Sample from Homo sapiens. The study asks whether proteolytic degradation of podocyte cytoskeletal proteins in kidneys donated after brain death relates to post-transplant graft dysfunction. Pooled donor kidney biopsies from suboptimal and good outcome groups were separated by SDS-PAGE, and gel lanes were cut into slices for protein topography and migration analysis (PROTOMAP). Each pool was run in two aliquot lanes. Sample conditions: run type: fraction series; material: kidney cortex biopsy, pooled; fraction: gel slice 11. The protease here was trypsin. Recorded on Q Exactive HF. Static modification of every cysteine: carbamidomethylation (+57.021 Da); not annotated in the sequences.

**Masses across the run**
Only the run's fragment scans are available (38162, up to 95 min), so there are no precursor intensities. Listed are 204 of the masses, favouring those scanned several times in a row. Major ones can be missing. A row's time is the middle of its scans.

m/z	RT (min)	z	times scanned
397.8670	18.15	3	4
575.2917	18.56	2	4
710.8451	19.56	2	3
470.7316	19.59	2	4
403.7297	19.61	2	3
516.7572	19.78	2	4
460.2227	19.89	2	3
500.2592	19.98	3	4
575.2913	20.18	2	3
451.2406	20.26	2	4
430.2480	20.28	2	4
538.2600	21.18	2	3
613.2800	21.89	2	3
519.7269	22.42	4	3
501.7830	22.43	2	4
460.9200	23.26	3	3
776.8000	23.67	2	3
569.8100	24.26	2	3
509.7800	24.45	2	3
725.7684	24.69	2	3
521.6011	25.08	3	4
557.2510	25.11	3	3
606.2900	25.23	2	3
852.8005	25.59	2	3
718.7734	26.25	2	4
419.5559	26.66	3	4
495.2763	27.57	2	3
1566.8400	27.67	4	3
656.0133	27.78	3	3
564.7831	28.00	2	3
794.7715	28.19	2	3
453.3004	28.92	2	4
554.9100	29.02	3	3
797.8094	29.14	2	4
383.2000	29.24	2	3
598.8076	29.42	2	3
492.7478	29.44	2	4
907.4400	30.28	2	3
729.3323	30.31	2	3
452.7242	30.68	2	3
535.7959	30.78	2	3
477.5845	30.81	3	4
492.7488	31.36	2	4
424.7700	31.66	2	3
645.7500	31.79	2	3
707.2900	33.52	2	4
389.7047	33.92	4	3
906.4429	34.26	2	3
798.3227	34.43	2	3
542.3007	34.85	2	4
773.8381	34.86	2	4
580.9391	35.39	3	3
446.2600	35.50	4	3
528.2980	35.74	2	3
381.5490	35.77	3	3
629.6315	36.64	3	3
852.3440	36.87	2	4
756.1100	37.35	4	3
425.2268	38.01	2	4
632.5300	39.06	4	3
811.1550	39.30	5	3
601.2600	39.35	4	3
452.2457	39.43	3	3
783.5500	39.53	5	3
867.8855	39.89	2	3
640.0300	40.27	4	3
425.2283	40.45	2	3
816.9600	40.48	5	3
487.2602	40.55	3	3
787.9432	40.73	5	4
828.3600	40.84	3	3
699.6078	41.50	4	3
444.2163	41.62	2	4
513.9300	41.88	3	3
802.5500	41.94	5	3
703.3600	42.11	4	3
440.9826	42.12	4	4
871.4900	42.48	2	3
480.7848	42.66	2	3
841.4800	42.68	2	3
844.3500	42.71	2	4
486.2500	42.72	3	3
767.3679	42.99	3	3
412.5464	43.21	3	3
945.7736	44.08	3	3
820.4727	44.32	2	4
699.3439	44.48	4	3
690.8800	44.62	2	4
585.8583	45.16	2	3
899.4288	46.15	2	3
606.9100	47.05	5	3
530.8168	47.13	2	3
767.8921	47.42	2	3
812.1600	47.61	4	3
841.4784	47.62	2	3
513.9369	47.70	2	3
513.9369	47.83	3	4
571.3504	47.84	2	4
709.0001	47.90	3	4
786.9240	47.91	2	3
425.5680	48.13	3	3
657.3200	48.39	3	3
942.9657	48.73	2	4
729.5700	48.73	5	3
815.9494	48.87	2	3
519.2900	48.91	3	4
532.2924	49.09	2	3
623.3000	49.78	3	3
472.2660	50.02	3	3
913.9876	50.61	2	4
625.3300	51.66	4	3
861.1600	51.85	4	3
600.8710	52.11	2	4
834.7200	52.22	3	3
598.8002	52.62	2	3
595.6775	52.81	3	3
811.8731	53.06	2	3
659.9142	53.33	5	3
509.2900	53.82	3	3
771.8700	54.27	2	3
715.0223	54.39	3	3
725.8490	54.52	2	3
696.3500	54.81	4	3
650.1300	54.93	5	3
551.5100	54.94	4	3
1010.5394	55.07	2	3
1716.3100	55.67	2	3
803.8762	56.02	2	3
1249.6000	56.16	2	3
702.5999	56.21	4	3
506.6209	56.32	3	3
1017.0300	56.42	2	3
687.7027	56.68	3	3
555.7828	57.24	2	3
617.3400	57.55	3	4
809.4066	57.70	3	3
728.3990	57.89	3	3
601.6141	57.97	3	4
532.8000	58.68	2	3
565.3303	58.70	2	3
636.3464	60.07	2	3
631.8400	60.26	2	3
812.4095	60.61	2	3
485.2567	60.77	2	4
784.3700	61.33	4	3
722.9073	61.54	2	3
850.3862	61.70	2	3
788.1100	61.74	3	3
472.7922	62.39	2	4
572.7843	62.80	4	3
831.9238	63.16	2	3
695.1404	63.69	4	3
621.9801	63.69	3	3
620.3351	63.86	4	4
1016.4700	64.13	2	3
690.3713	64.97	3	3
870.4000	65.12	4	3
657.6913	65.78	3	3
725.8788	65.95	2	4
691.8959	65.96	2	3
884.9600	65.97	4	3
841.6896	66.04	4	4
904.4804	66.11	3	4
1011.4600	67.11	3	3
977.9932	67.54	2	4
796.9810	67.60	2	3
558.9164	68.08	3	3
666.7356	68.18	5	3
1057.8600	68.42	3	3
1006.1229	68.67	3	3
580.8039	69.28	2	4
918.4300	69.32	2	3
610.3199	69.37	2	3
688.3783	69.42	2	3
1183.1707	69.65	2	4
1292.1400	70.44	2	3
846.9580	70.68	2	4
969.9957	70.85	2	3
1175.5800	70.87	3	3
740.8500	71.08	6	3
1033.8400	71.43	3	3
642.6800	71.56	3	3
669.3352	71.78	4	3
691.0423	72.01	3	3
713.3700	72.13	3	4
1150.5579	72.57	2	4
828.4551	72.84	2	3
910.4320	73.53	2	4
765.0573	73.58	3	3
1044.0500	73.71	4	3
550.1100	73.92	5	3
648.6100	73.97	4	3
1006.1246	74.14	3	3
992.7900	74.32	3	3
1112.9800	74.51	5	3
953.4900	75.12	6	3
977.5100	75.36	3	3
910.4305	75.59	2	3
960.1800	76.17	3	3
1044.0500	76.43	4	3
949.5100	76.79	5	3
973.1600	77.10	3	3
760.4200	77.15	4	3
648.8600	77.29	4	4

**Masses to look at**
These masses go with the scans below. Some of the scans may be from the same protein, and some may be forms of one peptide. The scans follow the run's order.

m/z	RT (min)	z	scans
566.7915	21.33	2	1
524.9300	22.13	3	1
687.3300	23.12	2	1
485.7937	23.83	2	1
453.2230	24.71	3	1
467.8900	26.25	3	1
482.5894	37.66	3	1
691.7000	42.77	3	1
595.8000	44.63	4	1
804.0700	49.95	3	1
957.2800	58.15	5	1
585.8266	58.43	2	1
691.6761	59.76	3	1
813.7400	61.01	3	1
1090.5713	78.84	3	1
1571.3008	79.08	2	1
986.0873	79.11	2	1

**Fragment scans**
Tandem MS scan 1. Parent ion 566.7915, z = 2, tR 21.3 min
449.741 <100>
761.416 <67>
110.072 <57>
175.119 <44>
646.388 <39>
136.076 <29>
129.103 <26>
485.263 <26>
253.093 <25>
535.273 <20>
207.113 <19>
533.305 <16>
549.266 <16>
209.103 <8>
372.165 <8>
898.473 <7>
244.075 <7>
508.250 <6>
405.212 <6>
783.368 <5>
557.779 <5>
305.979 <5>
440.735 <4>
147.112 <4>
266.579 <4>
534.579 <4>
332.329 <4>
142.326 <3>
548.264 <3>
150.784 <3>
Ions assigned:
- y1+, 175.119
- y3+, 405.212
- y4+, 533.305
- y5+, 646.388
- y6+, 761.416
- y7+, 898.473
- y7++, 449.741
- y8++, 485.263
- b3+, 372.165
- y7-H2O++, 440.735
- a2+, 207.113
- AH internal, 209.103
- HD internal, 253.093
- imm. H, 110.072
- imm. Y, 136.076
Peptide call: YAHDLKTER
Match probability: 0.99

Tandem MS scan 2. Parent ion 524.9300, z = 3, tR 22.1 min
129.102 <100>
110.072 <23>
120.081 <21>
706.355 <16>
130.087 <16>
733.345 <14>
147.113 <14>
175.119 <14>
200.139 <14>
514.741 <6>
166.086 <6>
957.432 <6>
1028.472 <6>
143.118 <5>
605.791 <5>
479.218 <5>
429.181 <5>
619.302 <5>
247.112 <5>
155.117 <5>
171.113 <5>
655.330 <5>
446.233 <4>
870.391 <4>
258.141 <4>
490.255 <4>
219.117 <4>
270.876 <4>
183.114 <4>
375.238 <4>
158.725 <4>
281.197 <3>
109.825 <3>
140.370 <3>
Ions assigned:
- y1+, 175.119
- y3+, 375.238
- y4+, 490.255
- y5+, 619.302
- y6+, 733.345
- y7+, 870.391
- y8+, 957.432
- y8++, 479.218
- y9+, 1028.472
- y9++, 514.741
- b2+, 200.139
- b2-NH3+, 183.114
- b3-H2O+, 281.197
- imm. H, 110.072
Peptide call: AKVM[+15.9949]VASHNEDTVR
Match probability: 0.99

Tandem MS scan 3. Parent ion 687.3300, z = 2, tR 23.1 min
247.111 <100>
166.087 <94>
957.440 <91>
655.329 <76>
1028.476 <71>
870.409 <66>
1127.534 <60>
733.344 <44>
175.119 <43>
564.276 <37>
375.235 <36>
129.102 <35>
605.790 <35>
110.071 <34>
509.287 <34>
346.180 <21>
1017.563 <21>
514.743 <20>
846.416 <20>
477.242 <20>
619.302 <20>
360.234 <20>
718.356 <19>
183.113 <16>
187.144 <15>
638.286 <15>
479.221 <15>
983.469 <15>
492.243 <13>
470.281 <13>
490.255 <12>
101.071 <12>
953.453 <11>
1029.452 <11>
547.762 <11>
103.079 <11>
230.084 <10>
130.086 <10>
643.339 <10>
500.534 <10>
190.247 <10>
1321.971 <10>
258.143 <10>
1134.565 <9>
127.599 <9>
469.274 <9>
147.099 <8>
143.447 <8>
Compared with scan 2, this peptide measures about 199.12 Da lighter. Recurring here: scan 2's y3+, y5+, y6+, y7+, y8+, y8++, y9+ and y9++.
Ions assigned:
- y1+, 175.119
- y3+, 375.235
- y5+, 619.302
- y6+, 733.344
- y7+, 870.409
- y8+, 957.440
- y8++, 479.221
- y9+, 1028.476
- y9++, 514.743
- y10+, 1127.534
- y10++, 564.276
- b2+, 247.111
- b3+, 346.180
- b2-CH4SO+, 183.113
- p-CH4SO++, 655.329
- VAS internal, 258.143
- imm. H, 110.071
Peptide call: VM[+15.9949]VASHNEDTVR
Match probability: 0.99

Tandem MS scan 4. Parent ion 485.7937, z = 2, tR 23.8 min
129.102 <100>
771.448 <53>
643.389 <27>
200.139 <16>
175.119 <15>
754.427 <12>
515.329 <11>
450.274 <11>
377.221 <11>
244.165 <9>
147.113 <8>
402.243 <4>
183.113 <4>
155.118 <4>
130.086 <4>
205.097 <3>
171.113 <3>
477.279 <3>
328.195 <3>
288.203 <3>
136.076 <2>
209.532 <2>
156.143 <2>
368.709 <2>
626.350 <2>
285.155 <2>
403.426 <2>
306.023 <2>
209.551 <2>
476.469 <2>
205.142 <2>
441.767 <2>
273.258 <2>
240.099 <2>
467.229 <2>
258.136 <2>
Ions assigned:
- y1+, 175.119
- y2+, 288.203
- y3+, 402.243
- y4+, 515.329
- y5+, 643.389
- y6+, 771.448
- y7++, 450.274
- b2+, 200.139
- b3+, 328.195
- y6-NH3+, 754.427
- y7-NH3++, 441.767
- b2-NH3+, 183.113
- p-NH3++, 477.279
Peptide call: AKQQLNLR
Match probability: 0.99

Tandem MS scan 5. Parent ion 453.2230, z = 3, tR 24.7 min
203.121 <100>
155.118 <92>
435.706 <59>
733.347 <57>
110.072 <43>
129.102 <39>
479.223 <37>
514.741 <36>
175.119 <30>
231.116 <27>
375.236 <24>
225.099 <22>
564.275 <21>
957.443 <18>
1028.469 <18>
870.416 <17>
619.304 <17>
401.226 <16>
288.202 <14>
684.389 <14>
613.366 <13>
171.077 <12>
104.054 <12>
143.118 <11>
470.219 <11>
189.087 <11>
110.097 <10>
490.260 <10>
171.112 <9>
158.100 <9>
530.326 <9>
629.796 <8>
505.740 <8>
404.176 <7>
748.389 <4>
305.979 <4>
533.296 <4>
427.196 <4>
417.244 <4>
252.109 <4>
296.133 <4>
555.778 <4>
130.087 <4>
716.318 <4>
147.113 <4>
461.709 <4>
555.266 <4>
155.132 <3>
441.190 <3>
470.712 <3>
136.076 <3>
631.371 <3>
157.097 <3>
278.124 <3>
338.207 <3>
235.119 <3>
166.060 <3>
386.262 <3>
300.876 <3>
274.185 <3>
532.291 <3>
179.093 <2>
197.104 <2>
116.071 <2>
Against scan 3, this peptide measures about 16.00 Da lighter. The peaks in common include scan 3's y3+, y5+, y6+, y8+, y8++, y9+, y9++ and y10++. Shifted by that mass: that scan's b2+ to 231.116.
Ions assigned:
- y1+, 175.119
- y2+, 274.185
- y3+, 375.236
- y4+, 490.260
- y5+, 619.304
- y6+, 733.347
- y7++, 435.706
- y8+, 957.443
- y8++, 479.223
- y9+, 1028.469
- y9++, 514.741
- y10++, 564.275
- y11++, 629.796
- b2+, 231.116
- y6-NH3+, 716.318
- y7-NH3++, 427.196
- y8-H2O++, 470.219
- y8-NH3++, 470.712
- y9-H2O++, 505.740
- y10-H2O++, 555.266
- a2+, 203.121
- VA-CO internal, 143.118
- VA internal, 171.112
- SH-CO internal, 197.104
- SH internal, 225.099
- HN internal, 252.109
- ASH-H2O internal, 278.124
- ASH internal, 296.133
- imm. M, 104.054
- imm. H, 110.072
Peptide call: VMVASHNEDTVR
Match probability: 0.99

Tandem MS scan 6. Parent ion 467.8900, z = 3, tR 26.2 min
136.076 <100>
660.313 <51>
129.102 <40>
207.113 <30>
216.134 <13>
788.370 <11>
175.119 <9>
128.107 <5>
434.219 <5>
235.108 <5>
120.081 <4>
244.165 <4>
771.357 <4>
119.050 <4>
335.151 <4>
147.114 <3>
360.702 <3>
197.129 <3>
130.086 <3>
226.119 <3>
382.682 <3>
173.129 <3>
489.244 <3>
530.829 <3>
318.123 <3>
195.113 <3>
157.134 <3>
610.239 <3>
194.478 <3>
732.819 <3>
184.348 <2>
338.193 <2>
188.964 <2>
Ions assigned:
- y1+, 175.119
- y2+, 335.151
- y3+, 434.219
- y5+, 660.313
- y6+, 788.370
- b2+, 235.108
- y2-NH3+, 318.123
- a2+, 207.113
- SK internal, 216.134
- QP internal, 226.119
- imm. Y, 136.076
Peptide call: YAYSKQPEVCR isolated at M+1
Match probability: 0.98

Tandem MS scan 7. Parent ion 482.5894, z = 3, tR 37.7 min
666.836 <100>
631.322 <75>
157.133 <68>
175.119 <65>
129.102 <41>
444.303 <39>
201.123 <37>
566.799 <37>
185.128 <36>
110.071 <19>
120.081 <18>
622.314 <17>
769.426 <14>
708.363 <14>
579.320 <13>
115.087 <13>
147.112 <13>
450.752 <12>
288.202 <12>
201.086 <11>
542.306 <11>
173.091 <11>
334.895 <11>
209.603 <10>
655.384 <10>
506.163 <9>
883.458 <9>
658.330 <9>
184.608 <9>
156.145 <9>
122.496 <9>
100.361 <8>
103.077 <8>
Ions assigned:
- y1+, 175.119
- y2+, 288.202
- y3+, 444.303
- y7++, 450.752
- y9++, 566.799
- y10++, 631.322
- y11++, 666.836
- b2+, 185.128
- y4-NH3+, 542.306
- y5-NH3+, 655.384
- y6-NH3+, 769.426
- y7-NH3+, 883.458
- y10-H2O++, 622.314
- y11-NH3++, 658.330
- a2+, 157.133
- AE-CO internal, 173.091
- AE internal, 201.086
Peptide call: LAETMNNIDRLR
Match probability: 0.99

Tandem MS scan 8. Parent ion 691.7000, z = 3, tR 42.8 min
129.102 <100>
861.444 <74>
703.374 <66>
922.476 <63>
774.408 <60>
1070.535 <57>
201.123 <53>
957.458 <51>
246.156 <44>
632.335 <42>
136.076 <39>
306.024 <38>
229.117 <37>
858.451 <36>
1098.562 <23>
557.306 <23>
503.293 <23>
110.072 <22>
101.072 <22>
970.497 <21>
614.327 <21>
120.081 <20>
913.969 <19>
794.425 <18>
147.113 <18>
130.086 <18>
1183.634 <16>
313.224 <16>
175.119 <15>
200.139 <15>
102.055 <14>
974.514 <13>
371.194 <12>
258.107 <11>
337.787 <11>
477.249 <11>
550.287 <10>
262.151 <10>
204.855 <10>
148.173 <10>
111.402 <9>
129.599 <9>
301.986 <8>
Ions assigned:
- y1+, 175.119
- y2+, 262.151
- y4+, 503.293
- y5+, 632.335
- y6+, 703.374
- y7+, 774.408
- y8+, 861.444
- y9+, 974.514
- y14++, 794.425
- y15++, 858.451
- y16++, 922.476
- b2+, 229.117
- b8+, 970.497
- b9+, 1098.562
- y5-H2O+, 614.327
- y16-NH3++, 913.969
- a2+, 201.123
- EQ internal, 258.107
- LEQ internal, 371.194
- imm. Q, 101.072
- imm. E, 102.055
Peptide call: VEQQSRLEQLSAAELQSR isolated at M+1
Match probability: 0.99

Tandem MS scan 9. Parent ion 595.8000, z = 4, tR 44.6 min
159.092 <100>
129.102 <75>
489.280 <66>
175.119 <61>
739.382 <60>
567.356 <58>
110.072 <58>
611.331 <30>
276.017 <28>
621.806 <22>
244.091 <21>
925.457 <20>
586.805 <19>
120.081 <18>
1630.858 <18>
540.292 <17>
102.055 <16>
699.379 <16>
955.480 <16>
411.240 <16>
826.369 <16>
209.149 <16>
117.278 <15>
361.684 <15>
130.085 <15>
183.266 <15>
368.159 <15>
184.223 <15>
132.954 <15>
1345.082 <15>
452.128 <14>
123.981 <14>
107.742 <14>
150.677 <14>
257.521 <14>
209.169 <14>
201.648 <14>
Ions assigned:
- y1+, 175.119
- y3+, 411.240
- y4+, 540.292
- y5+, 611.331
- y6+, 739.382
- y7+, 925.457
- b6+, 699.379
- y6-NH3++, 361.684
- AGD internal, 244.091
- imm. E, 102.055
- imm. H, 110.072
- imm. W, 159.092
Peptide call: ARLDKDLEGAGDAAAWQAEHVR isolated at M+1
Match probability: 0.90

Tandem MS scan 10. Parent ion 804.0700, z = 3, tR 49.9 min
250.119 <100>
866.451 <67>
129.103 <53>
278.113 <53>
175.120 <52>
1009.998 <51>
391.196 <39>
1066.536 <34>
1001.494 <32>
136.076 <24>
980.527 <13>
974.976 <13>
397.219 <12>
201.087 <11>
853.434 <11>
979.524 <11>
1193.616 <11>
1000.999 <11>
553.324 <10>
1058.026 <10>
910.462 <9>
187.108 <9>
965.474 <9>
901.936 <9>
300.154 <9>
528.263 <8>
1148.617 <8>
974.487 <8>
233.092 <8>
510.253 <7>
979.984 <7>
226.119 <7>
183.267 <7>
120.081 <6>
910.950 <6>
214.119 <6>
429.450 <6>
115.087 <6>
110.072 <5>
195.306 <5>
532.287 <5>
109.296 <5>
Ions assigned:
- y1+, 175.120
- y6++, 397.219
- y8+, 965.474
- y15++, 853.434
- y16++, 910.462
- y17++, 974.487
- y18++, 1009.998
- y19++, 1066.536
- b2+, 278.113
- b3+, 391.196
- y16-NH3++, 901.936
- y18-H2O++, 1000.999
- y18-NH3++, 1001.494
- y19-NH3++, 1058.026
- a2+, 250.119
- EA internal, 201.087
- imm. F, 120.081
- imm. Y, 136.076
Peptide call: NYIAQNAIEAAERGDFSEVRR isolated at M+1
Match probability: 0.90

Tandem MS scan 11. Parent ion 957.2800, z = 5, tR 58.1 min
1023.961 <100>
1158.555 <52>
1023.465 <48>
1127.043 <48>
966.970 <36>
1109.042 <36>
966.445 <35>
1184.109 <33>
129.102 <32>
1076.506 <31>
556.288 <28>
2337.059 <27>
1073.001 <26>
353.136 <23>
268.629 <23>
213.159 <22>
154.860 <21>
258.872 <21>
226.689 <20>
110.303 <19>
Ions assigned: no assignments
Peptide call: not identified

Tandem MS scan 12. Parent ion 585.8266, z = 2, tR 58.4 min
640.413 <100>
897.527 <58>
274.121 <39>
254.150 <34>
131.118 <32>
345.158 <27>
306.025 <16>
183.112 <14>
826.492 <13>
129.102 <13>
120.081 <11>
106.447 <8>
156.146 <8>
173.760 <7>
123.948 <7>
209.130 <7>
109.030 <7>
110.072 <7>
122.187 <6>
Ions assigned:
- y6+, 640.413
- y7+, 826.492
- y8+, 897.527
- b2+, 274.121
- b3+, 345.158
Peptide call: LCAWPALLAR
Match probability: 0.90

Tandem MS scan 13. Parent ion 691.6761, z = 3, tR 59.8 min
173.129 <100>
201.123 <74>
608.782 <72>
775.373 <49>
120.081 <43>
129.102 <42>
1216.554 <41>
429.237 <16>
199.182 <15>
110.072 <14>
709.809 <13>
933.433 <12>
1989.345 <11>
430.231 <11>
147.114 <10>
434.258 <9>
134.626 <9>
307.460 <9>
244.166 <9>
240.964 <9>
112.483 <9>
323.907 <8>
Ions assigned:
- y3+, 434.258
- y6+, 775.373
- y8+, 933.433
- y11+, 1216.554
- y11++, 608.782
- y13++, 709.809
- b2+, 201.123
- b4+, 429.237
- a2+, 173.129
Peptide call: SLLDIISDPDAGTPEDKMR
Match probability: 0.90

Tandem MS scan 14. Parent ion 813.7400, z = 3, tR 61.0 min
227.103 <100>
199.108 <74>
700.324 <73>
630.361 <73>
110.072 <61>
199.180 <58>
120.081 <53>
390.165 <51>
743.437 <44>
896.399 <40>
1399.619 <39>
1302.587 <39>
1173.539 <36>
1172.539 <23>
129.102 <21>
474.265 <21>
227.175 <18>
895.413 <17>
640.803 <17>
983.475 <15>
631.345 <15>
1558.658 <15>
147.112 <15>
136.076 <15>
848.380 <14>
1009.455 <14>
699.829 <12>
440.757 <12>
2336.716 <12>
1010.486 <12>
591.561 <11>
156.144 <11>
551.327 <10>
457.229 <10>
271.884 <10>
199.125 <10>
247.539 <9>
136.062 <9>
Ions assigned:
- y4+, 474.265
- y6+, 630.361
- y7+, 743.437
- y8++, 440.757
- b11++, 640.803
- b14++, 848.380
- b15-NH3++, 896.399
- imm. H, 110.072
- imm. F, 120.081
Peptide call: SSIREFLCSEAMFHLGVPTTR isolated at M+1
Match probability: 0.90

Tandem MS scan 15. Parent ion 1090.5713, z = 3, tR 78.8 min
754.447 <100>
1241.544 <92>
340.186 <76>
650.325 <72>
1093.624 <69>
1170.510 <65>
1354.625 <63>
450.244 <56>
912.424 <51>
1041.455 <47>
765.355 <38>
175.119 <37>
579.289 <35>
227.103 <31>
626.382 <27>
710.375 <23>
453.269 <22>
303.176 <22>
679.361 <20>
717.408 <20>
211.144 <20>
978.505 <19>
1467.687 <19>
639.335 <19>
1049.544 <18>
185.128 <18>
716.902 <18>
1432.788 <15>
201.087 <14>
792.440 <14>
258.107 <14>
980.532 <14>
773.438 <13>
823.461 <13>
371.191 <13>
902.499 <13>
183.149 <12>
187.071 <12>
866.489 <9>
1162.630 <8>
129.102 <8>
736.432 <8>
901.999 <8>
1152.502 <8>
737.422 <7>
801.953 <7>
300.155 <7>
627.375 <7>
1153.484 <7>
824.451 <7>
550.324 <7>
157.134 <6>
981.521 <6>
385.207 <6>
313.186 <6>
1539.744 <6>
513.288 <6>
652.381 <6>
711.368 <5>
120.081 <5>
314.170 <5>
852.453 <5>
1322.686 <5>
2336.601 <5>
Ions assigned:
- y1+, 175.119
- y2+, 303.176
- y3+, 450.244
- y4+, 579.289
- y5+, 650.325
- y6+, 765.355
- y7+, 912.424
- y8+, 1041.455
- y9+, 1170.510
- y10+, 1241.544
- y11+, 1354.625
- y12+, 1467.687
- y23++, 1322.686
- b6+, 626.382
- b7+, 754.447
- b9+, 980.532
- b10+, 1093.624
- b12++, 652.381
- b13+, 1432.788
- b13++, 716.902
- b14++, 773.438
- b15++, 801.953
- b16++, 866.489
- b17++, 901.999
- y9-H2O+, 1152.502
- y9-NH3+, 1153.484
- b7-H2O+, 736.432
- b7-NH3+, 737.422
- LA-CO internal, 157.134
- LP-CO internal, 183.149
- LA internal, 185.128
- GE internal, 187.071
- AE internal, 201.087
- LP internal, 211.144
- PE internal, 227.103
- GEA internal, 258.107
- ELG internal, 300.155
- ALQ internal, 313.186
- LAE internal, 314.170
- PEL internal, 340.186
- LGEA internal, 371.191
- LAEA internal, 385.207
- ELPL internal, 453.269
- PELPL internal, 550.324
- PLELGE internal, 639.335
- PELPLE internal, 679.361
- imm. F, 120.081
- b13++ 13C, 717.408
- b17++ 13C, 902.499
Peptide call: KLAEALQPELPLELGEAILAEEFDAEFQR
Match probability: 0.99

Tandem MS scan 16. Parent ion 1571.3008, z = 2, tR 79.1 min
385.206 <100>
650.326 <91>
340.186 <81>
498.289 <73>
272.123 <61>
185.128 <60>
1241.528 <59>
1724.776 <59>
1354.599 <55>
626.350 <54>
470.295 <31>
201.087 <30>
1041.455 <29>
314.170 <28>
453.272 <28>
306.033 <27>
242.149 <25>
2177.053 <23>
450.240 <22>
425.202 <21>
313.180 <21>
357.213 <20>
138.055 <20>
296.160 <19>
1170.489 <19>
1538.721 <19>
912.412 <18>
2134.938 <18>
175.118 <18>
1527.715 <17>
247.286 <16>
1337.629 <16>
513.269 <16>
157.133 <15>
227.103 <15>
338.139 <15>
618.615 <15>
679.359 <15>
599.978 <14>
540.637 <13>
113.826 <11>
Relative to scan 15, the neutral mass is about 128.11 Da lighter. Shared peaks include that scan's y1+, y3+, y5+, y7+, y8+, y9+, y10+ and y11+. Moved by the same mass: that scan's b6+ to 498.289 (b5+ here), b7+ to 626.350 (b6+ here).
Ions assigned:
- y1+, 175.118
- y3+, 450.240
- y5+, 650.326
- y7+, 912.412
- y8+, 1041.455
- y9+, 1170.489
- y10+, 1241.528
- y11+, 1354.599
- y13+, 1538.721
- y15+, 1724.776
- y19+, 2177.053
- b2+, 185.128
- b3+, 314.170
- b4+, 385.206
- b5+, 498.289
- b6+, 626.350
- b3-H2O+, 296.160
- a2+, 157.133
- a4+, 357.213
- a5+, 470.295
- AE internal, 201.087
- PE internal, 227.103
- LQ internal, 242.149
- AEA internal, 272.123
- PEL internal, 340.186
- PELPLE internal, 679.359
Peptide call: LAEALQPELPLELGEAILAEEFDAEFQR
Match probability: 0.99

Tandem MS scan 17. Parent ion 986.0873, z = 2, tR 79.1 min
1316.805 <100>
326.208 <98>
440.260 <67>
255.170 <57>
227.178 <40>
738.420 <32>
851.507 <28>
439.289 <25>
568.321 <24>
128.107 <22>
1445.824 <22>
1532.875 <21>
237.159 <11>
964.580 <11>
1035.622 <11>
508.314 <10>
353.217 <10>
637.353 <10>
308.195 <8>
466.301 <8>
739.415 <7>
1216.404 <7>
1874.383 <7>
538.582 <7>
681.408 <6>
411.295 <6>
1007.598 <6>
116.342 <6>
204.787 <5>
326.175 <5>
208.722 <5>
Ions assigned:
- y4+, 440.260
- y6+, 568.321
- y7+, 681.408
- y8+, 738.420
- y9+, 851.507
- y10+, 964.580
- y11+, 1035.622
- y14+, 1316.805
- y15+, 1445.824
- y16+, 1532.875
- b2+, 255.170
- b3+, 326.208
- b4+, 439.289
- b2-H2O+, 237.159
- b3-H2O+, 308.195
- b5-H2O+, 508.314
- b6-H2O+, 637.353
- a1+, 128.107
- a2+, 227.178
- a4+, 411.295
- PALA internal, 353.217
- PALAL internal, 466.301
Peptide call: [+42.0106]-LVALSEPALALLGLGAPPAR
Match probability: 0.85

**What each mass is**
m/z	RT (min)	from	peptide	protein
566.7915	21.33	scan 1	YAHDLKTER	FNBP1L
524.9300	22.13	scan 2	AKVM[+15.9949]VASHNEDTVR	PRODH
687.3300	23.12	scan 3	VM[+15.9949]VASHNEDTVR	PRODH
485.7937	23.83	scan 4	AKQQLNLR	FNBP1L
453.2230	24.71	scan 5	VMVASHNEDTVR	PRODH
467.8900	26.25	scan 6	YAYSKQPEVCR isolated at M+1	SELENOO
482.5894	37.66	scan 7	LAETMNNIDRLR	FNBP1L
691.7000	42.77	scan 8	VEQQSRLEQLSAAELQSR isolated at M+1	SELENOO
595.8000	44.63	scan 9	ARLDKDLEGAGDAAAWQAEHVR isolated at M+1	SELENOO
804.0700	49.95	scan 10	NYIAQNAIEAAERGDFSEVRR isolated at M+1	SELENOO
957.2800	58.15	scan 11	unknown	-
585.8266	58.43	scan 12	LCAWPALLAR	PRODH
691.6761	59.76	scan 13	SLLDIISDPDAGTPEDKMR	SCFD1
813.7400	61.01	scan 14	SSIREFLCSEAMFHLGVPTTR isolated at M+1	SELENOO
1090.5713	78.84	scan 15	KLAEALQPELPLELGEAILAEEFDAEFQR	SELENOO
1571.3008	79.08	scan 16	LAEALQPELPLELGEAILAEEFDAEFQR	SELENOO
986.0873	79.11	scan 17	[+42.0106]-LVALSEPALALLGLGAPPAR	SELENOO

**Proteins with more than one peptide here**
- Scans 1, 4 and 7: 3 peptides of Formin-binding protein 1-like (FNBP1L, Q5T0N5). These scans cover residues 104-112, 171-178 and 451-462 of its 605 residues.
- Scans 2, 3, 5 and 12: 3 peptides of Proline dehydrogenase 1, mitochondrial (PRODH, O43272). These scans cover residues 79-88 and 491-504 of its 600 residues.
- Scans 6, 8, 9, 10, 14, 15, 16 and 17: 8 peptides of Protein adenylyltransferase SelO, mitochondrial (SELENOO, Q9BVL4). These scans cover residues 95-114, 195-215, 373-383, 388-416, 533-550, 564-585 and 598-618 of its 669 residues.